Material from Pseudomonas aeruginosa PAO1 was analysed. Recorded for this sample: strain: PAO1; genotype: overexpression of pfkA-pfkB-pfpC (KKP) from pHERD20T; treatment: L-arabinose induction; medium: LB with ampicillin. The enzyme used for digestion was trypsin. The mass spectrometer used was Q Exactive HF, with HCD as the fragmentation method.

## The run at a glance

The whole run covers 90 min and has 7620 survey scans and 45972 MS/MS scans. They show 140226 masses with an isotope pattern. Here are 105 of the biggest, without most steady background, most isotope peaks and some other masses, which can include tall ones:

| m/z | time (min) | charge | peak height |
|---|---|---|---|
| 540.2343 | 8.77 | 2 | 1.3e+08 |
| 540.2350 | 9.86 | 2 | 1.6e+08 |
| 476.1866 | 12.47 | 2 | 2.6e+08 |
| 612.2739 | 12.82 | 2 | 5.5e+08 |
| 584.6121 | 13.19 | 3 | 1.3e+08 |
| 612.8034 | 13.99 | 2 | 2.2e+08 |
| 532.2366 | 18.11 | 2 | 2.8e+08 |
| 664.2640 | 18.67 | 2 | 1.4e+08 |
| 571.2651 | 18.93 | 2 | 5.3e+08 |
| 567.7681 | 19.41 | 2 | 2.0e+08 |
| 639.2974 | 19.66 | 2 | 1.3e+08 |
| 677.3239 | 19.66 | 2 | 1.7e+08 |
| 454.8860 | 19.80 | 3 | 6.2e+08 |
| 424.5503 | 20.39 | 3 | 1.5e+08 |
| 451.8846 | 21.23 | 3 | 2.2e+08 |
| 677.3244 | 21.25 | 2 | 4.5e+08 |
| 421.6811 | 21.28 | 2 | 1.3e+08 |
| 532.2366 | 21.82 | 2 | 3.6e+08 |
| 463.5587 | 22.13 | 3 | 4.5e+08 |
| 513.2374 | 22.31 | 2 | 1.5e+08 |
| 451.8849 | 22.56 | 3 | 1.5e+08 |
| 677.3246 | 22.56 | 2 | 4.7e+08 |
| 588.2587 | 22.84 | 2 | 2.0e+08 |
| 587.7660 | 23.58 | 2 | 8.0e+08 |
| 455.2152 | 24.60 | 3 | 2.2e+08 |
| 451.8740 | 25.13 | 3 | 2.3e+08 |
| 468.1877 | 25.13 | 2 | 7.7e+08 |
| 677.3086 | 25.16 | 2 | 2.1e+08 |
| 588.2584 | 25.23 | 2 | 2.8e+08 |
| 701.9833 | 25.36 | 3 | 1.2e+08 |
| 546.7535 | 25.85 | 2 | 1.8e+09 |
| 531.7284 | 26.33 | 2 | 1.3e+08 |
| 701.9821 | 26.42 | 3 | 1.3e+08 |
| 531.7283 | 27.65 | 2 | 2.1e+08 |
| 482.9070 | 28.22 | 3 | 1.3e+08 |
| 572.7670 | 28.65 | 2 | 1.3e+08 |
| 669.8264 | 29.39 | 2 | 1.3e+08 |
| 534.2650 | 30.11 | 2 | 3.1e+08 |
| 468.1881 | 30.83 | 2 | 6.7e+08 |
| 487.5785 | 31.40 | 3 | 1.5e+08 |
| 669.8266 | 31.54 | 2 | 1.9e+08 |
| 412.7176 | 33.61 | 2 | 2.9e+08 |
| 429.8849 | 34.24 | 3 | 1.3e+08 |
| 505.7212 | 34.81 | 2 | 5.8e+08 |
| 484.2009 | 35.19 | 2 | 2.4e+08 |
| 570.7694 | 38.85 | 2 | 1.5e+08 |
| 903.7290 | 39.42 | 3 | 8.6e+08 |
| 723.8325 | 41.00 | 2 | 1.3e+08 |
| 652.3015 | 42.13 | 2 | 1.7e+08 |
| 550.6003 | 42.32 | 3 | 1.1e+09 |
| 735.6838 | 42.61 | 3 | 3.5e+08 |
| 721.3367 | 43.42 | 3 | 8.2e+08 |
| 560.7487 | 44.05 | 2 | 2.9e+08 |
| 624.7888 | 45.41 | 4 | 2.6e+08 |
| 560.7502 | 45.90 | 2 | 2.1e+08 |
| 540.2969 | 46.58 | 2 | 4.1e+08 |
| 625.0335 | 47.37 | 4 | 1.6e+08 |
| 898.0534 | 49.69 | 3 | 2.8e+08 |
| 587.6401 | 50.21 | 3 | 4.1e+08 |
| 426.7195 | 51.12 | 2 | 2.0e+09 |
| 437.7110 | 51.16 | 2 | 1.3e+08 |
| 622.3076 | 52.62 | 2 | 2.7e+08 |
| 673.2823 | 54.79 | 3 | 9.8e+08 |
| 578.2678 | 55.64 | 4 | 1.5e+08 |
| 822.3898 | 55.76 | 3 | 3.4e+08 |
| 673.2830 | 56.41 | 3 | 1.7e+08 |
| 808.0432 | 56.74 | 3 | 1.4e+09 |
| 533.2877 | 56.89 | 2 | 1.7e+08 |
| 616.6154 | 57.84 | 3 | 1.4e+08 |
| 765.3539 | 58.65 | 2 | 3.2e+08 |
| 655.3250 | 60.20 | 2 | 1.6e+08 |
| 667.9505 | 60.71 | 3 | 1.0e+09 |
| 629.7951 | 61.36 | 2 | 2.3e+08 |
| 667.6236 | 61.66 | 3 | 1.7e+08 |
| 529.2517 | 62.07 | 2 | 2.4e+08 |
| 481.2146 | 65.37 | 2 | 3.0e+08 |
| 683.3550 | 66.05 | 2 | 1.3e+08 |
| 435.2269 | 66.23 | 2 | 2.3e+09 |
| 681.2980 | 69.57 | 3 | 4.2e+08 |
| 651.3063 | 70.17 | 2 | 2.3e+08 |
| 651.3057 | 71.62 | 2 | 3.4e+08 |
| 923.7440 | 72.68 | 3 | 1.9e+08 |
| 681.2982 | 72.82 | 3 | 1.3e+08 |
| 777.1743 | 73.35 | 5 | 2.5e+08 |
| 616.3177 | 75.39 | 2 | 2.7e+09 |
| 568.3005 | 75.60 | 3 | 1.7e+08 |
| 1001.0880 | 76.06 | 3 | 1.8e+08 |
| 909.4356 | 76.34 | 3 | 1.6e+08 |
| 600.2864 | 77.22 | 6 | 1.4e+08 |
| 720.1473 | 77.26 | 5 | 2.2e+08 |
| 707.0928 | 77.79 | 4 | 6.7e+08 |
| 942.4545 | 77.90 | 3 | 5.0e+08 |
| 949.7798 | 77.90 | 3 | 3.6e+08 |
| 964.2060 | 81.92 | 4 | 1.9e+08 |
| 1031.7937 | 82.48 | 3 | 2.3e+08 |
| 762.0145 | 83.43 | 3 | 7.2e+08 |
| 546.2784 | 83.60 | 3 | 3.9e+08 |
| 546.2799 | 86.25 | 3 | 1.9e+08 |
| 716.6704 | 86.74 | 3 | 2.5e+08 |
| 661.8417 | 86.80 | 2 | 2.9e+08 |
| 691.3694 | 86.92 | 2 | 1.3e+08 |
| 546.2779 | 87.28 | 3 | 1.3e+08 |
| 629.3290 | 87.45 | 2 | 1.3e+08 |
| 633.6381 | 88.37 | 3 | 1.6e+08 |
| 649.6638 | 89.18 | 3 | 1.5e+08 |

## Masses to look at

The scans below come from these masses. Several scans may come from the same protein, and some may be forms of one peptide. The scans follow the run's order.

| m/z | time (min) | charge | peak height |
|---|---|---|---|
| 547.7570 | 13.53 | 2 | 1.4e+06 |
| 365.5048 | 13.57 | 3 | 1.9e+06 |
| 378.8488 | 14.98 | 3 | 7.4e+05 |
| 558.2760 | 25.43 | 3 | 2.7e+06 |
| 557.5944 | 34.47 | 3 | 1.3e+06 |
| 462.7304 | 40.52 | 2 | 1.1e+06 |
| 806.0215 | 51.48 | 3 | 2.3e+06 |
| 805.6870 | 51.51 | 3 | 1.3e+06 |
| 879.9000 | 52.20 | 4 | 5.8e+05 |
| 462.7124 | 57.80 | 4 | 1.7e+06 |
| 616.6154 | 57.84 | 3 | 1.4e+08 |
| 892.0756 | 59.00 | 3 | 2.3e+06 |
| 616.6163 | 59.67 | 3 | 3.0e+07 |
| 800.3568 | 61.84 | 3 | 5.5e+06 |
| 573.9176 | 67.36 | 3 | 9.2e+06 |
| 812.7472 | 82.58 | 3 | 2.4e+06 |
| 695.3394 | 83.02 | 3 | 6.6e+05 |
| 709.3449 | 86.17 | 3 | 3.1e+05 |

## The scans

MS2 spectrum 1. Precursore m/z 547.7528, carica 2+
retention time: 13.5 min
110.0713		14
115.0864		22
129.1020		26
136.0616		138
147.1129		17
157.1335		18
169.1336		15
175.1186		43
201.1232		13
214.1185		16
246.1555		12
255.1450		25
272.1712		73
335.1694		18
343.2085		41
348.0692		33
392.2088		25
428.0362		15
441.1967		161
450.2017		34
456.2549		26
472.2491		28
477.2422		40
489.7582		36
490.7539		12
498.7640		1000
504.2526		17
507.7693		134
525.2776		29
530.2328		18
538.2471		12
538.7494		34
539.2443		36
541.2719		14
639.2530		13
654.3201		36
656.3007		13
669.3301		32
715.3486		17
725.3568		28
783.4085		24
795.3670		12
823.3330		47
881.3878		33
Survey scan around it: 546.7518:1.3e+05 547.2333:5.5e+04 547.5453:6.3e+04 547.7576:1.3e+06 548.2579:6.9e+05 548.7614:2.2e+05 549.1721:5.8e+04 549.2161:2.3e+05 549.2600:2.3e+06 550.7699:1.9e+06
Candidate sequences: {"ALRDS[Phospho]EAPR": "very high, 99%"}
Fragment matches: 157.1335 -> a_2 | 175.1186 -> y_1 | 255.1450 -> y_2-NH3 | 272.1712 -> y_2 | 343.2085 -> y_3 | 456.2549 -> b_4 | 472.2491 -> y_4 | 498.7640 -> precursor-H3PO4(2+) | 525.2776 -> b_5-H3PO4 | 538.7494 -> precursor-H2O(2+) | 539.2443 -> precursor-NH3(2+) | 541.2719 -> y_5-H3PO4 | 639.2530 -> y_5 | 654.3201 -> b_6-H3PO4 | 656.3007 -> y_6-H3PO4 | 725.3568 -> b_7-H3PO4 | 823.3330 -> b_7

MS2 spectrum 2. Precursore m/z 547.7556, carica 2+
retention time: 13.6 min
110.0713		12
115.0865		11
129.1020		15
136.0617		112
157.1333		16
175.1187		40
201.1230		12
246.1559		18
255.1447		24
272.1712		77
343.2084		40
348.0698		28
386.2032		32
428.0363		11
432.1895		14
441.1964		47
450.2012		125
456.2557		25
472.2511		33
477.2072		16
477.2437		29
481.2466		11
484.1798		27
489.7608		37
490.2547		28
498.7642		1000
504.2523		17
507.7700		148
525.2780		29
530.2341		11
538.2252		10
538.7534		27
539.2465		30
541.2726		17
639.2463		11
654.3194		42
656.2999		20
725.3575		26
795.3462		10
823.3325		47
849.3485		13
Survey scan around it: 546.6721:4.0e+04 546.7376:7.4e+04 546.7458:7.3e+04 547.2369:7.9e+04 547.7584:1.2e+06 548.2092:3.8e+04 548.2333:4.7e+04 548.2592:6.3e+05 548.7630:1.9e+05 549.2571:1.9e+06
Same precursor as scan 1 and at about the same time. Shared peaks include scan 1's b_4, b_7, y_1, y_2, y_3, y_4 and y_5.
Candidate sequences: {"ALRDS[Phospho]EAPR": "very high, 99%"}
Fragment matches: 157.1333 -> a_2 | 175.1187 -> y_1 | 255.1447 -> y_2-NH3 | 272.1712 -> y_2 | 343.2084 -> y_3 | 456.2557 -> b_4 | 472.2511 -> y_4 | 498.7642 -> precursor-H3PO4(2+) | 525.2780 -> b_5-H3PO4 | 541.2726 -> y_5-H3PO4 | 639.2463 -> y_5 | 654.3194 -> b_6-H3PO4 | 656.2999 -> y_6-H3PO4 | 725.3575 -> b_7-H3PO4 | 823.3325 -> b_7

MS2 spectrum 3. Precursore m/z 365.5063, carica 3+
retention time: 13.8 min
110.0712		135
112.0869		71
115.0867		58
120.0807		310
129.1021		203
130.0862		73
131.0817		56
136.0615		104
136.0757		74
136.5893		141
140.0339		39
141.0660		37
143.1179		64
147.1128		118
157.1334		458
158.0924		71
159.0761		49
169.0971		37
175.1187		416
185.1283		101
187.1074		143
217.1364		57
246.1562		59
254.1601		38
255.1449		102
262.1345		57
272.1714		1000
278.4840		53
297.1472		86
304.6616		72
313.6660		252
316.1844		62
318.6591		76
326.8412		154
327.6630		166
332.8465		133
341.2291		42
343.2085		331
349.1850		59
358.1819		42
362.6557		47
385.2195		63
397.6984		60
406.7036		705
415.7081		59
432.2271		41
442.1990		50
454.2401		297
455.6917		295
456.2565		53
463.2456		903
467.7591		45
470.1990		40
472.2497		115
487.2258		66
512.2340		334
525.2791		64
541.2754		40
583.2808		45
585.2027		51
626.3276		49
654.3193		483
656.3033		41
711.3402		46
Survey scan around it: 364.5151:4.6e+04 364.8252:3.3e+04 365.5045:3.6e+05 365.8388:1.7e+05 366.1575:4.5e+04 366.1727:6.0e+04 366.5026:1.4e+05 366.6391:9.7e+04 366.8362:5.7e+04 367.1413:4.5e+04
The same neutral mass as scan 2, in a different charge state and at about the same time. Shared peaks include scan 2's b_4, y_1, y_2, y_3 and y_4.
Candidate sequences: {"ALRDS[Phospho]EAPR": "very high, 99%"}
Fragment matches: 112.0869 -> R-NH3 immonium | 136.5893 -> y_2(2+) | 157.1334 -> a_2 | 158.0924 -> y_1-NH3 | 169.0971 -> AP internal | 175.1187 -> y_1 | 185.1283 -> b_2 | 254.1601 -> y_2-H2O | 255.1449 -> y_2-NH3 | 272.1714 -> y_2 | 327.6630 -> b_6-H3PO4(2+) | 332.8465 -> precursor-H3PO4(3+) | 341.2291 -> b_3 | 343.2085 -> y_3 | 385.2195 -> LRD internal | 406.7036 -> y_7-H3PO4(2+) | 454.2401 -> y_4-H2O | 455.6917 -> y_7(2+) | 456.2565 -> b_4 | 463.2456 -> y_8-H3PO4(2+) | 472.2497 -> y_4 | 512.2340 -> y_8(2+) | 525.2791 -> b_5-H3PO4 | 541.2754 -> y_5-H3PO4 | 654.3193 -> b_6-H3PO4 | 656.3033 -> y_6-H3PO4

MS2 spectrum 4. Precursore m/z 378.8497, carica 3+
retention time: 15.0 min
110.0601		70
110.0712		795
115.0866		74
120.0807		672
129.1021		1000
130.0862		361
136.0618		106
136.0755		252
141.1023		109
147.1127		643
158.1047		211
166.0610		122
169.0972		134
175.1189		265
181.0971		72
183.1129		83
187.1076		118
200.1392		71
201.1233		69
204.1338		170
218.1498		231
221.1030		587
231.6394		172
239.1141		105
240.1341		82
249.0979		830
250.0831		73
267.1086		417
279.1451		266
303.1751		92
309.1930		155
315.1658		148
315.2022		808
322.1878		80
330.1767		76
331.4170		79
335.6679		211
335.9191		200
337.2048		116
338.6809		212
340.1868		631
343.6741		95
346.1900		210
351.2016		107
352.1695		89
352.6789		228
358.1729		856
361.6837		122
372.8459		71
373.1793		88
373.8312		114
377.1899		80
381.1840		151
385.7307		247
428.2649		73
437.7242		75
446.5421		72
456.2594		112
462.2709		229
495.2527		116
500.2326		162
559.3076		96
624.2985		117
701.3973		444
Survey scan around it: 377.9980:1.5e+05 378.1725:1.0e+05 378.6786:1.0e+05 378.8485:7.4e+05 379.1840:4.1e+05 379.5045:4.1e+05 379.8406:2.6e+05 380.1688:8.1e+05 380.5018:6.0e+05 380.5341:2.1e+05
Candidate sequences: {"EHPT[Phospho]KFPAK": "high, 95%"}
Fragment matches: 110.0712 -> H immonium | 120.0807 -> F immonium | 129.1021 -> y_1-H2O | 130.0862 -> y_1-NH3 | 141.1023 -> PA-CO internal | 147.1127 -> y_1 | 158.1047 -> y_3(2+) | 169.0972 -> PA internal | 200.1392 -> y_2-H2O | 201.1233 -> y_2-NH3 | 218.1498 -> y_2 | 231.6394 -> y_4(2+) | 239.1141 -> a_2 | 249.0979 -> b_2-H2O | 267.1086 -> b_2 | 315.2022 -> y_3 | 337.2048 -> y_6-H3PO4(2+) | 346.1900 -> precursor-H3PO4(3+) | 361.6837 -> b_6-H3PO4(2+) | 372.8459 -> precursor-H2O(3+) | 373.1793 -> precursor-H2O(3+)+i | 377.1899 -> y_6-H2O(2+) | 385.7307 -> y_7-H3PO4(2+) | 462.2709 -> y_4

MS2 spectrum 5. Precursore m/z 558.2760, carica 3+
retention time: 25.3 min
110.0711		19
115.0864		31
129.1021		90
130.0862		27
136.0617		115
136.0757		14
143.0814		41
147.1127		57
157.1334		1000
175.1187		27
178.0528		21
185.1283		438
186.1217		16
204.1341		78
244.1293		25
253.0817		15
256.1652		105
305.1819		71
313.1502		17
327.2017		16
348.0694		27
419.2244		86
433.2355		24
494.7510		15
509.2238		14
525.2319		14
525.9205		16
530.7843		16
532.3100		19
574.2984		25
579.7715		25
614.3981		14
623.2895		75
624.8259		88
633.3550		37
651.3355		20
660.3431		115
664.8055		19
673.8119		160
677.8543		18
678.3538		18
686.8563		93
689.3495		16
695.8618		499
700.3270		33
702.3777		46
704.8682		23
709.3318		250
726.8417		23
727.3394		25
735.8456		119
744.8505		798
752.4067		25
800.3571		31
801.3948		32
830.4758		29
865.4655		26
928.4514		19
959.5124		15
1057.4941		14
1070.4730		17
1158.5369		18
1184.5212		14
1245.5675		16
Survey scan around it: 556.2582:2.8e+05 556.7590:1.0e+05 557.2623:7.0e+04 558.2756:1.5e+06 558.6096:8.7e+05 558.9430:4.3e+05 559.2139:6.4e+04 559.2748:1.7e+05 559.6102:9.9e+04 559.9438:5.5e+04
Candidate sequences: {"ALAATSTEKS[Phospho]TINTGK": "high, 90%", "ALAATSTEKST[Phospho]INTGK": "very low, 5%"}
Fragment matches (top candidate): 115.0864 -> AA-CO internal | 129.1021 -> y_1-H2O | 130.0862 -> y_1-NH3 | 143.0814 -> AA internal | 147.1127 -> y_1 | 157.1334 -> a_2 | 185.1283 -> b_2 | 186.1217 -> y_2-H2O | 204.1341 -> y_2 | 244.1293 -> AAT internal | 256.1652 -> b_3 | 305.1819 -> y_3 | 327.2017 -> b_4 | 419.2244 -> y_4 | 530.7843 -> y_10-H3PO4(2+) | 532.3100 -> y_5 | 574.2984 -> y_11-H3PO4(2+) | 579.7715 -> y_10(2+) | 623.2895 -> y_11(2+) | 624.8259 -> y_12-H3PO4(2+) | 633.3550 -> y_6 | 660.3431 -> y_13-H3PO4(2+) | 664.8055 -> y_12-H2O(2+) | 673.8119 -> y_12(2+) | 695.8618 -> y_14-H3PO4(2+) | 700.3270 -> y_13-H2O(2+) | 702.3777 -> y_7-H3PO4 | 709.3318 -> y_13(2+) | 726.8417 -> b_14-NH3(2+) | 727.3394 -> b_14-NH3(2+)+i | 735.8456 -> y_14-H2O(2+) | 744.8505 -> y_14(2+) | 752.4067 -> y_15-H3PO4(2+) | 800.3571 -> y_7 | 801.3948 -> y_15(2+) | 830.4758 -> y_8-H3PO4 | 928.4514 -> y_8 | 959.5124 -> y_9-H3PO4 | 1057.4941 -> y_9 | 1158.5369 -> y_10 | 1245.5675 -> y_11

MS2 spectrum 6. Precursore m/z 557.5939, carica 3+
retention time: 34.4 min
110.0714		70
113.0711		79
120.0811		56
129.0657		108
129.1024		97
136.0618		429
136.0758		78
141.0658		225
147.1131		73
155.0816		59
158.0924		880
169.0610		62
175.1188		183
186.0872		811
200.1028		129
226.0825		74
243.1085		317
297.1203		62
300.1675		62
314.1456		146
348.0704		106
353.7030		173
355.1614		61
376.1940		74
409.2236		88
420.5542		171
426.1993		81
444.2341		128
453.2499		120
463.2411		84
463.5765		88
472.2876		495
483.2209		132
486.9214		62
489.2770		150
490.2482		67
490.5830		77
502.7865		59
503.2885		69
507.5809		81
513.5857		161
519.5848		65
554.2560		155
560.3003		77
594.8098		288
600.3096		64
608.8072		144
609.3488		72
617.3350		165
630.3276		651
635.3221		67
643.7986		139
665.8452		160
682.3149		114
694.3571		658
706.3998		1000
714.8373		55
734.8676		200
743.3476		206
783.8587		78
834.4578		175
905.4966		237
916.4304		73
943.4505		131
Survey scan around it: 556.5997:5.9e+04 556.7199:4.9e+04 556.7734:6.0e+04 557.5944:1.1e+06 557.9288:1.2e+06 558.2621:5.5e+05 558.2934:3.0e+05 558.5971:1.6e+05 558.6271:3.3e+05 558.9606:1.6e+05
Candidate sequences: {"NAGAAS[Phospho]DVAQPHPSIR": "very high, 99%"}
Fragment matches: 110.0714 -> H immonium | 129.0657 -> AG internal | 158.0924 -> a_2 | 169.0610 -> b_2-NH3 | 175.1188 -> y_1 | 186.0872 -> b_2 | 200.1028 -> AQ internal | 226.0825 -> b_3-NH3 | 243.1085 -> b_3 | 297.1203 -> b_4-NH3 | 314.1456 -> b_4 | 353.7030 -> y_6(2+) | 409.2236 -> y_7-NH3(2+) | 453.2499 -> y_8(2+) | 472.2876 -> y_4 | 502.7865 -> y_9(2+) | 503.2885 -> y_9(2+)+i | 560.3003 -> y_10(2+) | 594.8098 -> y_11-H3PO4(2+) | 609.3488 -> y_5 | 630.3276 -> y_12-H3PO4(2+) | 643.7986 -> y_11(2+) | 665.8452 -> y_13-H3PO4(2+) | 694.3571 -> y_14-H3PO4(2+) | 706.3998 -> y_6 | 714.8373 -> y_13(2+) | 743.3476 -> y_14(2+) | 834.4578 -> y_7 | 905.4966 -> y_8
Probable co-eluting peptide: INSAKDDAAGLQISNR/3 at m/z 558.29, with 376.1940 -> y_3 | 489.2770 -> y_4 | 617.3350 -> y_5 | 943.4505 -> b_10

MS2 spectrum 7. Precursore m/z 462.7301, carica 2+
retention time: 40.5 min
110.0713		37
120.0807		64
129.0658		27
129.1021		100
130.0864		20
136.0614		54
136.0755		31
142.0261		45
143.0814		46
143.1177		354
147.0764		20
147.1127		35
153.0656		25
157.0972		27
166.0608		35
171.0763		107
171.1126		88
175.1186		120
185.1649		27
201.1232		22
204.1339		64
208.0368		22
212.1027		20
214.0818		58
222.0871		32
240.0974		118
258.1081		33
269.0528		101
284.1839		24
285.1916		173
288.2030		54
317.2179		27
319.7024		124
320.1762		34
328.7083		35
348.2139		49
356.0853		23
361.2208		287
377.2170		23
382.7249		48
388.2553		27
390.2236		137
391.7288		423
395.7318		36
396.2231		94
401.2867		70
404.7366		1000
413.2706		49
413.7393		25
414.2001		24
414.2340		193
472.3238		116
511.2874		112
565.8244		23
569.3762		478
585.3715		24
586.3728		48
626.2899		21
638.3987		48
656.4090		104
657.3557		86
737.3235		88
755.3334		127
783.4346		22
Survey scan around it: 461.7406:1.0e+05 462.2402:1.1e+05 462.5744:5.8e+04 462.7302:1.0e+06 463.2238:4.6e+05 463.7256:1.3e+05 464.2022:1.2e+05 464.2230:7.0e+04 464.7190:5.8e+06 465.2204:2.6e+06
Candidate sequences: {"S[Phospho]TSPALIR": "low, 60%", "ST[Phospho]SPALIR": "very low, 30%"}
Fragment matches (top candidate): 171.0763 -> b_2-H3PO4 | 175.1186 -> y_1 | 258.1081 -> b_3-H3PO4 | 269.0528 -> b_2 | 285.1916 -> y_5(2+) | 288.2030 -> y_2 | 319.7024 -> y_6-H2O(2+) | 328.7083 -> y_6(2+) | 356.0853 -> b_3 | 401.2867 -> y_3 | 413.7393 -> precursor-H3PO4(2+) | 472.3238 -> y_4 | 569.3762 -> y_5 | 638.3987 -> y_6-H2O | 656.4090 -> y_6

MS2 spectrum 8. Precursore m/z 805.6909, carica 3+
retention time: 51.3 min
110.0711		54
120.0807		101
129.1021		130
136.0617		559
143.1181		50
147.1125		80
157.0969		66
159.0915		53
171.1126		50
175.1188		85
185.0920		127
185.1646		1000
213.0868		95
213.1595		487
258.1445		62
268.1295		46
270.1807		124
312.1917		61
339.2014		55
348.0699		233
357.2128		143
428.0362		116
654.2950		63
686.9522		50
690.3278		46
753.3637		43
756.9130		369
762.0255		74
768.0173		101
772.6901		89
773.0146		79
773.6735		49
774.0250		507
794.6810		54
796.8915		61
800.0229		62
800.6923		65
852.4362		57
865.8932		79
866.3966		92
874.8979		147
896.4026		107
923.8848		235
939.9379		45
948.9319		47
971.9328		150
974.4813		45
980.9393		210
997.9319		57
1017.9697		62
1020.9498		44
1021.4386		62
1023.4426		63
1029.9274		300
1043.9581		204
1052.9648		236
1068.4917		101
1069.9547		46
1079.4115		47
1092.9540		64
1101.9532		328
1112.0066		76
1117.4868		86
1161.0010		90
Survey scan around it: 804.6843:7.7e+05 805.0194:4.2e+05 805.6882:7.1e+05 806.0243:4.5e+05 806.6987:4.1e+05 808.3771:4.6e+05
Candidate sequences: {"VIGSPDPYAAHIDGM[Oxidation]GGAT[Phospho]SSTSK": "very low, 25%", "VIGSPDPYAAHIDGM[Oxidation]GGATS[Phospho]STSK": "very low, 25%", "VIGSPDPYAAHIDGM[Oxidation]GGATSS[Phospho]TSK": "very low, 20%", "VIGSPDPYAAHIDGM[Oxidation]GGATSST[Phospho]SK": "very low, 10%"}
Fragment matches (top candidate): 110.0711 -> H immonium | 129.1021 -> y_1-H2O | 143.1181 -> IG-CO internal | 147.1125 -> y_1 | 157.0969 -> SP-CO internal | 171.1126 -> IG internal | 185.0920 -> SP internal | 185.1646 -> a_2 | 213.0868 -> PD internal | 213.1595 -> b_2 | 258.1445 -> IGS internal | 270.1807 -> b_3 | 339.2014 -> b_4-H2O | 357.2128 -> b_4 | 874.8979 -> y_18-H3PO4(2+) | 923.8848 -> y_18(2+) | 980.9393 -> y_20-H3PO4(2+) | 997.9319 -> y_20-CH4SO(2+) | 1029.9274 -> y_20(2+) | 1052.9648 -> y_22-H3PO4(2+) | 1069.9547 -> y_22-CH4SO(2+) | 1079.4115 -> y_11 | 1092.9540 -> y_22-H2O(2+) | 1101.9532 -> y_22(2+)

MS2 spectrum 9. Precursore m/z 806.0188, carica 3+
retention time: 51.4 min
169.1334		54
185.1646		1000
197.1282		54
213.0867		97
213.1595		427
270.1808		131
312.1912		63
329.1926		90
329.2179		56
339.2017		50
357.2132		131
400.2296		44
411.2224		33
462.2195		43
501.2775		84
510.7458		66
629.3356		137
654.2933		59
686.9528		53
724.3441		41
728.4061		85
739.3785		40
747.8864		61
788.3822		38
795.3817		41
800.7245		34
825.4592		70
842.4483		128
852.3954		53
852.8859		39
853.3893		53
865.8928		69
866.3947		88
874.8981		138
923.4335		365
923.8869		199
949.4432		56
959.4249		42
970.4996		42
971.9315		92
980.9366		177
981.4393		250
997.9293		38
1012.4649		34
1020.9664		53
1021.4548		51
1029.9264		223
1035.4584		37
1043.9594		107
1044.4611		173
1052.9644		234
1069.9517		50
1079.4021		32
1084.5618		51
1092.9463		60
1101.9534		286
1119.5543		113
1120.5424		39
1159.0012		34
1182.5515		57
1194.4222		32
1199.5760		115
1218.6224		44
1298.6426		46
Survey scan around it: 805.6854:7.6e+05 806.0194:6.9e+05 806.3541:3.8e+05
Candidate sequences: {"VIGSPDPYAAHIDGM[Oxidation]GGATSSTS[Phospho]K at M+1": "very low, 20%", "VIGSPDPYAAHIDGM[Oxidation]GGAT[Phospho]SSTSK at M+1": "very low, 20%", "VIGSPDPYAAHIDGM[Oxidation]GGATS[Phospho]STSK at M+1": "very low, 20%", "VIGSPDPYAAHIDGM[Oxidation]GGATSS[Phospho]TSK at M+1": "very low, 15%"}
Fragment matches (top candidate): 185.1646 -> a_2 | 213.0867 -> PD internal | 213.1595 -> b_2 | 270.1808 -> b_3 | 329.2179 -> a_4 | 339.2017 -> b_4-H2O | 357.2132 -> b_4 | 874.8981 -> y_18-H3PO4(2+) | 923.8869 -> y_18(2+) | 980.9366 -> y_20-H3PO4(2+) | 981.4393 -> y_20-H3PO4(2+)+i | 997.9293 -> y_20-CH4SO(2+) | 1029.9264 -> y_20(2+) | 1052.9644 -> y_22-H3PO4(2+) | 1069.9517 -> y_22-CH4SO(2+) | 1079.4021 -> y_11 | 1092.9463 -> y_22-H2O(2+) | 1101.9534 -> y_22(2+) | 1194.4222 -> y_12

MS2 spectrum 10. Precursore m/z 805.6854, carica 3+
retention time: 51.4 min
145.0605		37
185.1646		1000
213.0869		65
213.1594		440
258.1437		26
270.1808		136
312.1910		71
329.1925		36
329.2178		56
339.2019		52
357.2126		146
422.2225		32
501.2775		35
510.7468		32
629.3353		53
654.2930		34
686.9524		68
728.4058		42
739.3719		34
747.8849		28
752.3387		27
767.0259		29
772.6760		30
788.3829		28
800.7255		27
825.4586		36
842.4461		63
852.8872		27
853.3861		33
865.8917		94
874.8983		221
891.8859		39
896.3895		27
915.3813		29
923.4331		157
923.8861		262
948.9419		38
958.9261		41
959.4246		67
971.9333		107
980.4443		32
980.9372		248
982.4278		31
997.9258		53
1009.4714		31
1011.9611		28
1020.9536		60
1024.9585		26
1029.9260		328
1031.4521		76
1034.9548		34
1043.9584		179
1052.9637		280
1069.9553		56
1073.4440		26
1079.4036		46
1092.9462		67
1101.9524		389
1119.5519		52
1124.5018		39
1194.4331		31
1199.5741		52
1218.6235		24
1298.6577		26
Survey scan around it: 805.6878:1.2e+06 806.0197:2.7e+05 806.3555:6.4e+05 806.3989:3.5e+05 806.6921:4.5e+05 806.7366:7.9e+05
Candidate sequences: {"VIGSPDPYAAHIDGM[Oxidation]GGATS[Phospho]STSK": "low, 40%", "VIGSPDPYAAHIDGM[Oxidation]GGAT[Phospho]SSTSK": "very low, 35%", "VIGSPDPYAAHIDGM[Oxidation]GGATSSTS[Phospho]K": "very low, 5%"}
Fragment matches (top candidate): 145.0605 -> GS internal | 185.1646 -> a_2 | 213.0869 -> PD internal | 213.1594 -> b_2 | 258.1437 -> IGS internal | 270.1808 -> b_3 | 329.2178 -> a_4 | 339.2019 -> b_4-H2O | 357.2126 -> b_4 | 422.2225 -> y_4 | 874.8983 -> y_18-H3PO4(2+) | 891.8859 -> y_18-CH4SO(2+) | 915.3813 -> y_18-NH3(2+) | 923.8861 -> y_18(2+) | 980.9372 -> y_20-H3PO4(2+) | 997.9258 -> y_20-CH4SO(2+) | 1029.9260 -> y_20(2+) | 1052.9637 -> y_22-H3PO4(2+) | 1069.9553 -> y_22-CH4SO(2+) | 1073.4440 -> y_21(2+) | 1079.4036 -> y_11 | 1092.9462 -> y_22-H2O(2+) | 1101.9524 -> y_22(2+) | 1194.4331 -> y_12

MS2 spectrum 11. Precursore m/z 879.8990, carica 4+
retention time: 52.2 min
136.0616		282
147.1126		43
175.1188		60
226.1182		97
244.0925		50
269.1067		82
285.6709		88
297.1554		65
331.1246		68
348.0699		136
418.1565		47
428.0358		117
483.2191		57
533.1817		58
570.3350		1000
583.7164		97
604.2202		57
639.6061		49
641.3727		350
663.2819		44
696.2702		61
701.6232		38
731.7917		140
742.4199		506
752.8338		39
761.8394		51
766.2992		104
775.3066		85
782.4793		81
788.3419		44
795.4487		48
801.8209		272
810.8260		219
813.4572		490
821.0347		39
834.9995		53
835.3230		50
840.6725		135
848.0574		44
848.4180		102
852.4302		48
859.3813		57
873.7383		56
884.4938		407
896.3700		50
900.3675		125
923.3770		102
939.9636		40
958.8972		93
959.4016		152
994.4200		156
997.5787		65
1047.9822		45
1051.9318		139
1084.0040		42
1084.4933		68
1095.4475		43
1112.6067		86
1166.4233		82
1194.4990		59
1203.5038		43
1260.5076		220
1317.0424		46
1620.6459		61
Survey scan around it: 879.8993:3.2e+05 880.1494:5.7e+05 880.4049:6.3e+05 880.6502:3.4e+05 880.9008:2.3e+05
Candidate sequences: {"MHT[Phospho]DTTRENPQASAPQAADSSQDLAATAPGQLR": "low, 50%", "MHTDT[Phospho]TRENPQASAPQAADSSQDLAATAPGQLR": "very low, 25%", "MHTDTT[Phospho]RENPQASAPQAADSSQDLAATAPGQLR": "very low, 20%"}
Fragment matches (top candidate): 175.1188 -> y_1 | 226.1182 -> PQ internal | 244.0925 -> EN internal | 269.1067 -> b_2 | 285.6709 -> y_5(2+) | 297.1554 -> PQA internal | 331.1246 -> SQD internal | 418.1565 -> DSSQ internal | 483.2191 -> PQAAD internal | 570.3350 -> y_5 | 583.7164 -> b_9(2+) | 639.6061 -> b_17(3+) | 641.3727 -> y_6 | 663.2819 -> b_18(3+) | 696.2702 -> b_11(2+) | 701.6232 -> b_19(3+) | 731.7917 -> b_12(2+) | 742.4199 -> y_7 | 761.8394 -> b_14-H3PO4(2+) | 766.2992 -> b_13-H2O(2+) | 775.3066 -> b_13(2+) | 795.4487 -> y_8-H2O | 801.8209 -> b_14-H2O(2+) | 810.8260 -> b_14(2+) | 813.4572 -> y_8 | 840.6725 -> b_23(3+) | 884.4938 -> y_9 | 923.3770 -> b_16(2+) | 939.9636 -> y_19-H2O(2+) | 958.8972 -> b_17(2+) | 959.4016 -> b_27(3+) | 994.4200 -> b_18(2+) | 997.5787 -> y_10 | 1051.9318 -> b_19(2+) | 1095.4475 -> b_20(2+) | 1112.6067 -> y_11 | 1166.4233 -> b_9 | 1260.5076 -> b_23(2+) | 1317.0424 -> b_24(2+) | 1620.6459 -> b_14

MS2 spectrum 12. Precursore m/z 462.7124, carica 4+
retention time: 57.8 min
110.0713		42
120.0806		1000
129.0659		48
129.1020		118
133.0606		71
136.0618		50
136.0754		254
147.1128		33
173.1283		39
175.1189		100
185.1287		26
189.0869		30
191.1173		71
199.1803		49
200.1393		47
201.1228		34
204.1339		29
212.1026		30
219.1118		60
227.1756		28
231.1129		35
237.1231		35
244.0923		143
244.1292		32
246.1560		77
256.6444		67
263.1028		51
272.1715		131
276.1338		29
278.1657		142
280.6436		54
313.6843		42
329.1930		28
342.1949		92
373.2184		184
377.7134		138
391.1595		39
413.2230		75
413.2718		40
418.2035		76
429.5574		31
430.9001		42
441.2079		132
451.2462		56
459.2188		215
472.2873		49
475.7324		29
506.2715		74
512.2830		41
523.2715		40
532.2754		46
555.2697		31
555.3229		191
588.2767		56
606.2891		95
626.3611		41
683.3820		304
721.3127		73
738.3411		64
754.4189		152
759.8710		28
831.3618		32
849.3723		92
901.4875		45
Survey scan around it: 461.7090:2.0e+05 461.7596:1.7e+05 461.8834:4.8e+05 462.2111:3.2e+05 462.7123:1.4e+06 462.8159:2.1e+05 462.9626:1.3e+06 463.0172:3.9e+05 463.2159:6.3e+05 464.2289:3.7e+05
Candidate sequences: {"KDGGTFDQFAGAT[Phospho]VTPR": "very high, 99%"}
Fragment matches: 120.0806 -> F immonium | 129.0659 -> AG internal | 173.1283 -> VT-CO internal | 175.1189 -> y_1 | 191.1173 -> FA-CO internal | 201.1228 -> VT internal | 219.1118 -> FA internal | 244.0923 -> DQ internal | 244.1292 -> b_2 | 263.1028 -> FD internal | 272.1715 -> y_2 | 276.1338 -> QF internal | 278.1657 -> y_5-H3PO4(2+) | 313.6843 -> y_6-H3PO4(2+) | 342.1949 -> y_7-H3PO4(2+) | 373.2184 -> y_3 | 377.7134 -> y_8-H3PO4(2+) | 391.1595 -> FDQ internal | 441.2079 -> b_5-H2O | 451.2462 -> y_9-H3PO4(2+) | 459.2188 -> b_5 | 472.2873 -> y_4 | 555.3229 -> y_5-H3PO4 | 588.2767 -> b_6-H2O | 606.2891 -> b_6 | 626.3611 -> y_6-H3PO4 | 683.3820 -> y_7-H3PO4 | 721.3127 -> b_7 | 754.4189 -> y_8-H3PO4 | 831.3618 -> b_8-H2O | 849.3723 -> b_8 | 901.4875 -> y_9-H3PO4

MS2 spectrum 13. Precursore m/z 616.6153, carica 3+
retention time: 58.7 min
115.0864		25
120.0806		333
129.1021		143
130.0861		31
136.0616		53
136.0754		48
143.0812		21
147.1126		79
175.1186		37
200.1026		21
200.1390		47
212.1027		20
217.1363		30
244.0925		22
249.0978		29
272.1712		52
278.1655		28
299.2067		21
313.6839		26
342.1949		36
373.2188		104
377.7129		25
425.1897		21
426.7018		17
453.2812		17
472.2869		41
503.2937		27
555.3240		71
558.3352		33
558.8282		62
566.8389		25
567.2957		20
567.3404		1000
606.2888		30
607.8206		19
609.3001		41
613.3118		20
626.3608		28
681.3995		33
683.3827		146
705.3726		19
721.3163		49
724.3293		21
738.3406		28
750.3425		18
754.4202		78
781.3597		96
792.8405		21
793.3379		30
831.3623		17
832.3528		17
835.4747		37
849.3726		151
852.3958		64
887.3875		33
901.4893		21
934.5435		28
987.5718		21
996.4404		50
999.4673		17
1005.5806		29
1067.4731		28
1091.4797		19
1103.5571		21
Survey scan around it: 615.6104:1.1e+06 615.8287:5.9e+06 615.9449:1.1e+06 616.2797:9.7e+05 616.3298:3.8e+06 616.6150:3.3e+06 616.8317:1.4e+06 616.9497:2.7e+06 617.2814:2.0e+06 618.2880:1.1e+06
Same neutral mass as scan 12, at another charge. The peaks in common include scan 12's b_6, b_7, b_8, y_1, y_2, y_3 and y_4.
Candidate sequences: {"KDGGTFDQFAGAT[Phospho]VTPR": "very high, 99%"}
Fragment matches: 120.0806 -> F immonium | 175.1186 -> y_1 | 200.1026 -> AGA internal | 244.0925 -> DQ internal | 272.1712 -> y_2 | 278.1655 -> y_5-H3PO4(2+) | 313.6839 -> y_6-H3PO4(2+) | 342.1949 -> y_7-H3PO4(2+) | 373.2188 -> y_3 | 377.7129 -> y_8-H3PO4(2+) | 425.1897 -> b_8(2+) | 426.7018 -> y_8(2+) | 472.2869 -> y_4 | 555.3240 -> y_5-H3PO4 | 606.2888 -> b_6 | 626.3608 -> y_6-H3PO4 | 683.3827 -> y_7-H3PO4 | 721.3163 -> b_7 | 754.4202 -> y_8-H3PO4 | 781.3597 -> y_7 | 831.3623 -> b_8-H2O | 832.3528 -> b_8-NH3 | 849.3726 -> b_8 | 852.3958 -> y_8 | 901.4893 -> y_9-H3PO4 | 996.4404 -> b_9 | 999.4673 -> y_9 | 1067.4731 -> b_10

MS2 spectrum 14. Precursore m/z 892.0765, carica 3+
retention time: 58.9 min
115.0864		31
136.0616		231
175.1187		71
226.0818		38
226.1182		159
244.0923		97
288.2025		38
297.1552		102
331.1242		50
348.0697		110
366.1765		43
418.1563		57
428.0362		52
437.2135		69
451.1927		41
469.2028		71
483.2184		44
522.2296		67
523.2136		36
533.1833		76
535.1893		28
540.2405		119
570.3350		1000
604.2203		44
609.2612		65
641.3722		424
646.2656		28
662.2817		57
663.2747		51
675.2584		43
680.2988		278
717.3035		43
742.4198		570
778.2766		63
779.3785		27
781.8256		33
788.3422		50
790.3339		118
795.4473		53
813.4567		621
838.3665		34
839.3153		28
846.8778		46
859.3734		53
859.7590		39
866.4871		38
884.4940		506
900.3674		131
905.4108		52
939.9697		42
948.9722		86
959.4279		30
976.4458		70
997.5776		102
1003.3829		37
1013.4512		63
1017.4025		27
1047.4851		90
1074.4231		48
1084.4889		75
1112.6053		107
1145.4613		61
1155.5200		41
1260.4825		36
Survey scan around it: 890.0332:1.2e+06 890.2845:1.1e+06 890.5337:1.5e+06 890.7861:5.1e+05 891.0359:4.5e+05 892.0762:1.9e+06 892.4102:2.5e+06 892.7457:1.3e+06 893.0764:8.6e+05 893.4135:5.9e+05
Candidate sequences: {"ENPQAS[Phospho]APQAADSSQDLAATAPGQLR": "very high, 99%"}
Fragment matches: 175.1187 -> y_1 | 226.0818 -> b_2-H2O | 226.1182 -> PQ internal | 244.0923 -> b_2 | 288.2025 -> y_2 | 297.1552 -> PQA internal | 331.1242 -> SQD internal | 418.1563 -> DSSQ internal | 451.1927 -> b_4-H2O | 469.2028 -> b_4 | 483.2184 -> PQAAD internal | 522.2296 -> b_5-H2O | 523.2136 -> b_5-NH3 | 535.1893 -> PQAS[Phospho]A internal | 540.2405 -> b_5 | 570.3350 -> y_5 | 609.2612 -> b_6-H3PO4 | 641.3722 -> y_6 | 680.2988 -> b_7-H3PO4 | 742.4198 -> y_7 | 778.2766 -> b_7 | 795.4473 -> y_8-H2O | 813.4567 -> y_8 | 866.4871 -> y_9-H2O | 884.4940 -> y_9 | 905.4108 -> b_9-H3PO4 | 939.9697 -> y_19-H2O(2+) | 948.9722 -> y_19(2+) | 976.4458 -> b_10-H3PO4 | 997.5776 -> y_10 | 1003.3829 -> b_9 | 1047.4851 -> b_11-H3PO4 | 1074.4231 -> b_10 | 1112.6053 -> y_11 | 1145.4613 -> b_11 | 1260.4825 -> b_12

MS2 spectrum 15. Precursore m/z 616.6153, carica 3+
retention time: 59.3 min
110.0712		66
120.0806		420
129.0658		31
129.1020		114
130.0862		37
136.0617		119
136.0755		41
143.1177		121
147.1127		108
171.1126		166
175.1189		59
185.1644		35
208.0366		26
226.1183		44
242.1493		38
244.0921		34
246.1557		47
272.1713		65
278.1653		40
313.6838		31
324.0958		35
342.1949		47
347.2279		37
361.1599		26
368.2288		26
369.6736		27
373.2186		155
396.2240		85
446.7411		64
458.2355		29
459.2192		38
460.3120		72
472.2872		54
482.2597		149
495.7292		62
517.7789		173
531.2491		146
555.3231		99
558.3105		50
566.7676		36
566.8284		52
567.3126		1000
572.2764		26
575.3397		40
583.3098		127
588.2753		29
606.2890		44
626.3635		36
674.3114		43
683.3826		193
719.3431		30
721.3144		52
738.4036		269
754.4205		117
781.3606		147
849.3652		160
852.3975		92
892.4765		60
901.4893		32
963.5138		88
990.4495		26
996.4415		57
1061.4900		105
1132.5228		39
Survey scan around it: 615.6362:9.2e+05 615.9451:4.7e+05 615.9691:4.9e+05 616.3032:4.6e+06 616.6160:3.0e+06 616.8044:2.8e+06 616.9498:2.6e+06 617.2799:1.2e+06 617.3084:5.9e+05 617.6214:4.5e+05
The same precursor as scan 13. The peaks in common include scan 13's b_8, b_9, y_1, y_2, y_3, y_4, y_7 and y_8.
Candidate sequences: {"KDGGTFDQFAGAT[Phospho]VTPR": "very high, 99%"}
Fragment matches: 120.0806 -> F immonium | 175.1189 -> y_1 | 226.1183 -> b_2-H2O | 272.1713 -> y_2 | 278.1653 -> y_5-H3PO4(2+) | 313.6838 -> y_6-H3PO4(2+) | 342.1949 -> y_7-H3PO4(2+) | 361.1599 -> b_7(2+) | 373.2186 -> y_3 | 459.2192 -> b_5 | 472.2872 -> y_4 | 555.3231 -> y_5-H3PO4 | 588.2753 -> b_6-H2O | 606.2890 -> b_6 | 626.3635 -> y_6-H3PO4 | 683.3826 -> y_7-H3PO4 | 721.3144 -> b_7 | 754.4205 -> y_8-H3PO4 | 781.3606 -> y_7 | 849.3652 -> b_8 | 852.3975 -> y_8 | 901.4893 -> y_9-H3PO4 | 996.4415 -> b_9

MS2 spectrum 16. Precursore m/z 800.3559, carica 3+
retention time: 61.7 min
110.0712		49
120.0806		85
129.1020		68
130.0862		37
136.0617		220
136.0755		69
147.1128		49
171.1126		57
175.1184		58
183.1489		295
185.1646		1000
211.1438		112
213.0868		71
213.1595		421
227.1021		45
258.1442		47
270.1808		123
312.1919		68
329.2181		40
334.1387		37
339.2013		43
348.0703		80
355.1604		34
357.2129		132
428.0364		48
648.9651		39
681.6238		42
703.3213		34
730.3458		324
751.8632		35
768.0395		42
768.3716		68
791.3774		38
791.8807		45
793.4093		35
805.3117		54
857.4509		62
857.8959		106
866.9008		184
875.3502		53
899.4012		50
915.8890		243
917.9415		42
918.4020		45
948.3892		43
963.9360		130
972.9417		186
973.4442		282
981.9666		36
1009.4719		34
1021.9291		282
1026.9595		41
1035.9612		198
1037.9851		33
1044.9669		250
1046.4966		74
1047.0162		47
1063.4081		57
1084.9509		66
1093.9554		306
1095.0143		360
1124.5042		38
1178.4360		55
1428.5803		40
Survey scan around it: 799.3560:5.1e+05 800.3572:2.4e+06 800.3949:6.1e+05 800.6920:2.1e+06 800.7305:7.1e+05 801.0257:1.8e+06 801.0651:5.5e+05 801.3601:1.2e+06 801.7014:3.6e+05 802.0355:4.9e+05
Candidate sequences: {"VIGSPDPYAAHIDGMGGATS[Phospho]STSK": "very low, 25%", "VIGSPDPYAAHIDGMGGAT[Phospho]SSTSK": "very low, 25%", "VIGSPDPYAAHIDGMGGATSS[Phospho]TSK": "very low, 25%", "VIGSPDPYAAHIDGMGGATSST[Phospho]SK": "very low, 10%"}
Fragment matches (top candidate): 110.0712 -> H immonium | 129.1020 -> y_1-H2O | 130.0862 -> y_1-NH3 | 136.0755 -> Y immonium | 147.1128 -> y_1 | 171.1126 -> IG internal | 185.1646 -> a_2 | 213.0868 -> PD internal | 213.1595 -> b_2 | 258.1442 -> IGS internal | 270.1808 -> b_3 | 329.2181 -> a_4 | 339.2013 -> b_4-H2O | 357.2129 -> b_4 | 791.3774 -> b_16(2+) | 791.8807 -> b_16(2+)+i | 866.9008 -> y_18-H3PO4(2+) | 875.3502 -> y_9 | 915.8890 -> y_18(2+) | 972.9417 -> y_20-H3PO4(2+) | 973.4442 -> y_20-H3PO4(2+)+i | 1021.9291 -> y_20(2+) | 1044.9669 -> y_22-H3PO4(2+) | 1063.4081 -> y_11 | 1084.9509 -> y_22-H2O(2+) | 1093.9554 -> y_22(2+) | 1178.4360 -> y_12 | 1428.5803 -> y_14

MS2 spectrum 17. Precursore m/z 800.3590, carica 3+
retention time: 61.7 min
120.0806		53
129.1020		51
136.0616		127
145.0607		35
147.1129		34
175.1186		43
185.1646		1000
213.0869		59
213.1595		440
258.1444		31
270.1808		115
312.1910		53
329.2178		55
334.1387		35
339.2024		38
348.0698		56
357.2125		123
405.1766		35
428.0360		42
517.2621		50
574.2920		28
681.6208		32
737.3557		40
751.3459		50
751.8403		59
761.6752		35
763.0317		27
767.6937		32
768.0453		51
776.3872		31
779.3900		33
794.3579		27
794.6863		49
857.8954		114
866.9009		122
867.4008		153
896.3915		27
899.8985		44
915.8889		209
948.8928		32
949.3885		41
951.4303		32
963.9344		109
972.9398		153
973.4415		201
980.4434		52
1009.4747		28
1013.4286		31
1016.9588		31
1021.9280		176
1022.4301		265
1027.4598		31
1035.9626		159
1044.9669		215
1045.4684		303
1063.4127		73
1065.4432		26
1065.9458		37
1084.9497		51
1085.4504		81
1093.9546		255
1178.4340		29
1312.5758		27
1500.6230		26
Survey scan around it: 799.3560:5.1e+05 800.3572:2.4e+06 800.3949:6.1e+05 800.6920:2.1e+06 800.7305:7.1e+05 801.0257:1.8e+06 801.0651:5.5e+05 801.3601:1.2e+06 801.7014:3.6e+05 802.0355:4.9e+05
Candidate sequences: {"VIGSPDPYAAHIDGMGGATS[Phospho]STSK": "very low, 20%", "VIGSPDPYAAHIDGMGGATSS[Phospho]TSK": "very low, 20%", "VIGSPDPYAAHIDGMGGAT[Phospho]SSTSK": "very low, 20%", "VIGSPDPYAAHIDGMGGATSST[Phospho]SK": "very low, 10%"}
Fragment matches (top candidate): 129.1020 -> y_1-H2O | 145.0607 -> GS internal | 147.1129 -> y_1 | 185.1646 -> a_2 | 213.0869 -> PD internal | 213.1595 -> b_2 | 258.1444 -> IGS internal | 270.1808 -> b_3 | 329.2178 -> a_4 | 339.2024 -> b_4-H2O | 357.2125 -> b_4 | 767.6937 -> precursor-H3PO4(3+) | 794.3579 -> precursor-H2O(3+) | 794.6863 -> precursor-NH3(3+) | 866.9009 -> y_18-H3PO4(2+) | 867.4008 -> y_18-H3PO4(2+)+i | 915.8889 -> y_18(2+) | 972.9398 -> y_20-H3PO4(2+) | 973.4415 -> y_20-H3PO4(2+)+i | 1021.9280 -> y_20(2+) | 1022.4301 -> y_20(2+)+i | 1044.9669 -> y_22-H3PO4(2+) | 1045.4684 -> y_22-H3PO4(2+)+i | 1063.4127 -> y_11 | 1065.4432 -> y_21(2+) | 1065.9458 -> y_21(2+)+i | 1084.9497 -> y_22-H2O(2+) | 1085.4504 -> y_22-NH3(2+) | 1093.9546 -> y_22(2+) | 1178.4340 -> y_12

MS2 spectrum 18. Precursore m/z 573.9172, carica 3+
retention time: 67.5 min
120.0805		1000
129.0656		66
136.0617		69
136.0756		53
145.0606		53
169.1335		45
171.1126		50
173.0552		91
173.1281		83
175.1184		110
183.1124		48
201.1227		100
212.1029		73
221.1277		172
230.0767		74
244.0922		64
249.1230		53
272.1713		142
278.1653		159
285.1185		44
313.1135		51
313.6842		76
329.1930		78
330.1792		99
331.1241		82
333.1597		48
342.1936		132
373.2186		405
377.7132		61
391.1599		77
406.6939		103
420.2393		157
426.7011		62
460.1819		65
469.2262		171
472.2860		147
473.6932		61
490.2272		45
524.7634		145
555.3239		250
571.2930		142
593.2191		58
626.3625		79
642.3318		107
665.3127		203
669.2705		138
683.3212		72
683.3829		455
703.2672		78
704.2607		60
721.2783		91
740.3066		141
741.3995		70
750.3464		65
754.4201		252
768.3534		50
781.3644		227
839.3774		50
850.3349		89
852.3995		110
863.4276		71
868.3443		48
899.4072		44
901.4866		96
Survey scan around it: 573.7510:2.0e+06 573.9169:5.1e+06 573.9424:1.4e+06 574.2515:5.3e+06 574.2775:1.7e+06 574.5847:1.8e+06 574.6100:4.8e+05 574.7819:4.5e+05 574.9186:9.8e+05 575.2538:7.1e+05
Compared with scan 12, the neutral mass is about 128.09 Da lighter. Shared peaks include that scan's y_1, y_2, y_3 and y_4. Moved by the same mass: scan 12's b_5 to 331.1241 (b_4 here), b_7 to 593.2191 (b_6 here), b_8 to 721.2783 (b_7 here).
Candidate sequences: {"DGGTFDQFAGAT[Phospho]VTPR": "very high, 99%"}
Fragment matches: 120.0805 -> F immonium | 129.0656 -> AG internal | 145.0606 -> a_2 | 173.0552 -> b_2 | 173.1281 -> VT-CO internal | 175.1184 -> y_1 | 183.1124 -> VT-H2O internal | 201.1227 -> VT internal | 221.1277 -> TF-CO internal | 230.0767 -> b_3 | 244.0922 -> DQ internal | 249.1230 -> TF internal | 272.1713 -> y_2 | 278.1653 -> y_5-H3PO4(2+) | 313.1135 -> b_4-H2O | 313.6842 -> y_6-H3PO4(2+) | 331.1241 -> b_4 | 342.1936 -> y_7-H3PO4(2+) | 373.2186 -> y_3 | 377.7132 -> y_8-H3PO4(2+) | 391.1599 -> FDQ internal | 426.7011 -> y_8(2+) | 460.1819 -> b_5-H2O | 472.2860 -> y_4 | 555.3239 -> y_5-H3PO4 | 593.2191 -> b_6 | 626.3625 -> y_6-H3PO4 | 683.3829 -> y_7-H3PO4 | 703.2672 -> b_7-H2O | 721.2783 -> b_7 | 754.4201 -> y_8-H3PO4 | 781.3644 -> y_7 | 850.3349 -> b_8-H2O | 852.3995 -> y_8 | 868.3443 -> b_8 | 901.4866 -> y_9-H3PO4

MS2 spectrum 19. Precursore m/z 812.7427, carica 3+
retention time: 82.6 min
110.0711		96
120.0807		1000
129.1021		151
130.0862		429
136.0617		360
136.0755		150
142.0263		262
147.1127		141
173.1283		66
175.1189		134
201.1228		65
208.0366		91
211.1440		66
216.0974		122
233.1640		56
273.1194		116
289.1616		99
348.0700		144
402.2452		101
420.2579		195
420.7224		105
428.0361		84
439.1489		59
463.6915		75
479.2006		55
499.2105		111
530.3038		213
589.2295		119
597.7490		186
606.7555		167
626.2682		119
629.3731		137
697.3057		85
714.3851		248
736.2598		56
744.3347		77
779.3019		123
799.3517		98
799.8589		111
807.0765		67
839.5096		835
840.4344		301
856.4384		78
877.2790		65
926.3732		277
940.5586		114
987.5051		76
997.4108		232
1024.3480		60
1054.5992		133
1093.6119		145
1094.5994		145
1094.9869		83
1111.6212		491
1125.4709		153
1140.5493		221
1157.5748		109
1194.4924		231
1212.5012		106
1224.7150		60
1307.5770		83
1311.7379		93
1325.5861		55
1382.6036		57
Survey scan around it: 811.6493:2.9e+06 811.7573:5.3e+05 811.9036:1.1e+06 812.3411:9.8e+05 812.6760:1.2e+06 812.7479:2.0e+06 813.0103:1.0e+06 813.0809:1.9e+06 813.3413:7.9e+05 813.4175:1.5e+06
Candidate sequences: {"[Acetyl]-S[Phospho]RIFADNAQSIGNTPLVQINR": "very high, 99%"}
Fragment matches: 120.0807 -> F immonium | 173.1283 -> SI-CO internal | 175.1189 -> y_1 | 201.1228 -> SI internal | 211.1440 -> PL internal | 216.0974 -> QS internal | 273.1194 -> GNT internal | 289.1616 -> y_2 | 402.2452 -> y_3 | 420.2579 -> y_7(2+) | 463.6915 -> b_7(2+) | 479.2006 -> b_3 | 499.2105 -> b_8(2+) | 530.3038 -> y_4 | 597.7490 -> b_10-H2O(2+) | 606.7555 -> b_10(2+) | 626.2682 -> b_4 | 629.3731 -> y_5 | 697.3057 -> b_5 | 799.3517 -> b_14(2+) | 799.8589 -> b_14(2+)+i | 839.5096 -> y_7 | 926.3732 -> b_7 | 940.5586 -> y_8 | 997.4108 -> b_8 | 1054.5992 -> y_9 | 1093.6119 -> y_10-H2O | 1094.5994 -> y_10-NH3 | 1111.6212 -> y_10 | 1125.4709 -> b_9 | 1194.4924 -> b_10-H2O | 1212.5012 -> b_10 | 1224.7150 -> y_11 | 1307.5770 -> b_11-H2O | 1311.7379 -> y_12 | 1325.5861 -> b_11 | 1382.6036 -> b_12

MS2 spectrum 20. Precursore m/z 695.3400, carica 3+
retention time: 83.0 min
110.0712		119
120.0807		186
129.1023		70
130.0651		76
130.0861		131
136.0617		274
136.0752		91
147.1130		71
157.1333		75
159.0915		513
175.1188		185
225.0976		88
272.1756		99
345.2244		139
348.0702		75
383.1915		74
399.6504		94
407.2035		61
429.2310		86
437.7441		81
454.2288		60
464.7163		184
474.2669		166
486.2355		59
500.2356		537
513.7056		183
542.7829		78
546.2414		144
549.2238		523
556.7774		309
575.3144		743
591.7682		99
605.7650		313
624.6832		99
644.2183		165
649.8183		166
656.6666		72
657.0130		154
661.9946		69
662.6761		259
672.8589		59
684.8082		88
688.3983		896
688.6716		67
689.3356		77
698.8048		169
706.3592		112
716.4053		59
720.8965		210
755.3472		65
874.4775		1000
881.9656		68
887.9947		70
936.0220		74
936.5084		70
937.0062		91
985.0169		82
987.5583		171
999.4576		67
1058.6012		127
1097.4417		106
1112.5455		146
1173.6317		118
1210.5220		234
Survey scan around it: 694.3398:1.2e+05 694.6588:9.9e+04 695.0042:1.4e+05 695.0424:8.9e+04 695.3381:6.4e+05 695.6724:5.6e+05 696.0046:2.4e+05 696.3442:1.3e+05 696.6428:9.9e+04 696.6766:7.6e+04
Candidate sequences: {"SHT[Phospho]THPGLDALWLTEAVR": "low, 60%", "SHTT[Phospho]HPGLDALWLTEAVR": "very low, 30%", "S[Phospho]HTTHPGLDALWLTEAVR": "very low, 5%"}
Fragment matches (top candidate): 110.0712 -> H immonium | 159.0915 -> W immonium | 175.1188 -> y_1 | 225.0976 -> b_2 | 345.2244 -> y_3 | 383.1915 -> PGLD internal | 399.6504 -> b_7(2+) | 407.2035 -> b_8-H3PO4(2+) | 429.2310 -> y_7-NH3(2+) | 437.7441 -> y_7(2+) | 454.2288 -> PGLDA internal | 464.7163 -> b_9-H3PO4(2+) | 474.2669 -> y_4 | 486.2355 -> DALW internal | 500.2356 -> b_10-H3PO4(2+) | 513.7056 -> b_9(2+) | 546.2414 -> b_5-H3PO4 | 549.2238 -> b_10(2+) | 556.7774 -> b_11-H3PO4(2+) | 575.3144 -> y_5 | 605.7650 -> b_11(2+) | 644.2183 -> b_5 | 649.8183 -> b_12-H3PO4(2+) | 662.6761 -> precursor-H3PO4(3+) | 688.3983 -> y_6 | 689.3356 -> precursor-H2O(3+) | 698.8048 -> b_12(2+) | 706.3592 -> b_13-H3PO4(2+) | 720.8965 -> y_13(2+) | 755.3472 -> b_13(2+) | 874.4775 -> y_7 | 987.5583 -> y_8 | 999.4576 -> b_10-H3PO4 | 1058.6012 -> y_9 | 1097.4417 -> b_10 | 1112.5455 -> b_11-H3PO4 | 1173.6317 -> y_10 | 1210.5220 -> b_11

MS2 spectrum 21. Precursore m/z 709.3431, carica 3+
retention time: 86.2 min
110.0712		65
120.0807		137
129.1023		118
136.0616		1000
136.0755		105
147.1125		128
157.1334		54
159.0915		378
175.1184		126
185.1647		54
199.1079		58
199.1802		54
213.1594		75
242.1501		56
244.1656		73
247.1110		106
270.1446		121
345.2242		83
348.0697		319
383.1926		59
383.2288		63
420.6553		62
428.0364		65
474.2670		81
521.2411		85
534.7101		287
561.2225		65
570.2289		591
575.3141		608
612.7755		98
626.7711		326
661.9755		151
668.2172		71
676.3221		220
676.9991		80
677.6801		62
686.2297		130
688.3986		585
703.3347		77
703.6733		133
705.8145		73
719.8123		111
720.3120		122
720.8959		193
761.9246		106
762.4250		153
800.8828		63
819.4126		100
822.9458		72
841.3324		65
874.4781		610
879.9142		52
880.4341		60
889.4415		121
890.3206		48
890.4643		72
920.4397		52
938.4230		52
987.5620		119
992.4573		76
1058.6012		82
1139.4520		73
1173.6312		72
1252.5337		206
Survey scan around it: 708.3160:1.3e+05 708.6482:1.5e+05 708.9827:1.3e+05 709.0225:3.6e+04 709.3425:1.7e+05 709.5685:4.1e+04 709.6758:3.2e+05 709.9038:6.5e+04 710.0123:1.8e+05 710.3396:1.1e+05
Candidate sequences: {"[Acetyl]-S[Phospho]HTTHPGLDALWLTEAVR": "moderate, 80%", "[Acetyl]-SHT[Phospho]THPGLDALWLTEAVR": "very low, 15%"}
Fragment matches (top candidate): 110.0712 -> H immonium | 159.0915 -> W immonium | 175.1184 -> y_1 | 345.2242 -> y_3 | 383.1926 -> PGLD internal | 420.6553 -> b_7(2+) | 474.2670 -> y_4 | 521.2411 -> b_10-H3PO4(2+) | 534.7101 -> b_9(2+) | 561.2225 -> b_10-H2O(2+) | 570.2289 -> b_10(2+) | 575.3141 -> y_5 | 626.7711 -> b_11(2+) | 668.2172 -> b_5-H2O | 686.2297 -> b_5 | 688.3986 -> y_6 | 703.3347 -> precursor-H2O(3+) | 703.6733 -> precursor-H2O(3+)+i | 719.8123 -> b_12(2+) | 720.3120 -> b_12(2+)+i | 720.8959 -> y_13(2+) | 874.4781 -> y_7 | 890.4643 -> y_16(2+) | 987.5620 -> y_8 | 1058.6012 -> y_9 | 1139.4520 -> b_10 | 1173.6312 -> y_10 | 1252.5337 -> b_11

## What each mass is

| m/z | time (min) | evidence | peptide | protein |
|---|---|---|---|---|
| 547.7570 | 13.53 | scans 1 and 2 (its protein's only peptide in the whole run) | ALRDS[Phospho]EAPR | bkdB (rests on one peptide) |
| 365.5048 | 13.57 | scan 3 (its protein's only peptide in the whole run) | ALRDS[Phospho]EAPR | bkdB (rests on one peptide) |
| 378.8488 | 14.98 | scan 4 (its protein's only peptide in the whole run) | EHPT[Phospho]KFPAK | xthA (rests on one peptide) |
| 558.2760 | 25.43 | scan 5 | ALAATSTEKS[Phospho]TINTGK (site uncertain) | nrdA |
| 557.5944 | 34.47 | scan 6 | NAGAAS[Phospho]DVAQPHPSIR | nrdA |
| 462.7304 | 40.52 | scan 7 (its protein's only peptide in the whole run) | S[Phospho]TSPALIR (site uncertain) | Metallo-beta-lactamase domain-containing protein (Q9I5A8) (rests on one peptide) |
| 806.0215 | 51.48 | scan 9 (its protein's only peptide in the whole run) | VIGSPDPYAAHIDGM[Oxidation]GGATSSTS[Phospho]K at M+1 (only a guess) | 2-methylaconitate cis-trans isomerase PrpF (Q9I5E5), if the peptide is right (rests on one peptide) |
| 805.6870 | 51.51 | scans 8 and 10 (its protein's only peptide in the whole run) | VIGSPDPYAAHIDGM[Oxidation]GGATS[Phospho]STSK (only a guess) | 2-methylaconitate cis-trans isomerase PrpF (Q9I5E5), if the peptide is right (rests on one peptide) |
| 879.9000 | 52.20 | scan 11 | MHT[Phospho]DTTRENPQASAPQAADSSQDLAATAPGQLR (site uncertain) | nrdA |
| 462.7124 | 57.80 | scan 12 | KDGGTFDQFAGAT[Phospho]VTPR | rnfG |
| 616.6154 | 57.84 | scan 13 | KDGGTFDQFAGAT[Phospho]VTPR | rnfG |
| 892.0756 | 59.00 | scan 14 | ENPQAS[Phospho]APQAADSSQDLAATAPGQLR | nrdA |
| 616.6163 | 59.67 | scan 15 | KDGGTFDQFAGAT[Phospho]VTPR | rnfG |
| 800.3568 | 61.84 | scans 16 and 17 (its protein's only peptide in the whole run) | VIGSPDPYAAHIDGMGGATS[Phospho]STSK (site uncertain) | 2-methylaconitate cis-trans isomerase PrpF (Q9I5E5) (rests on one peptide) |
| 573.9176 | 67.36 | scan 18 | DGGTFDQFAGAT[Phospho]VTPR | rnfG |
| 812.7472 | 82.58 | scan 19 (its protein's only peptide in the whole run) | [Acetyl]-S[Phospho]RIFADNAQSIGNTPLVQINR | cysK (rests on one peptide) |
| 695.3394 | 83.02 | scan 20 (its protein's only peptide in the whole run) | SHT[Phospho]THPGLDALWLTEAVR (site uncertain) | DUF2868 domain-containing protein (Q9I6E8) (rests on one peptide) |
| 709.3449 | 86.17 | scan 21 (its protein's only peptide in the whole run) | [Acetyl]-S[Phospho]HTTHPGLDALWLTEAVR (site uncertain) | DUF2868 domain-containing protein (Q9I6E8) (rests on one peptide) |

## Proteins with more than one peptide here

- Scans 5, 6, 11 and 14: 4 peptides of Ribonucleoside-diphosphate reductase (nrdA, Q9I4I1). These scans cover residues 1-33, 134-149 and 908-923 of its 963 residues.
- Scans 12, 13, 15 and 18: 2 peptides of Ion-translocating oxidoreductase complex subunit G (rnfG, Q9HYB6). These scans cover residues 168-184 of its 214 residues.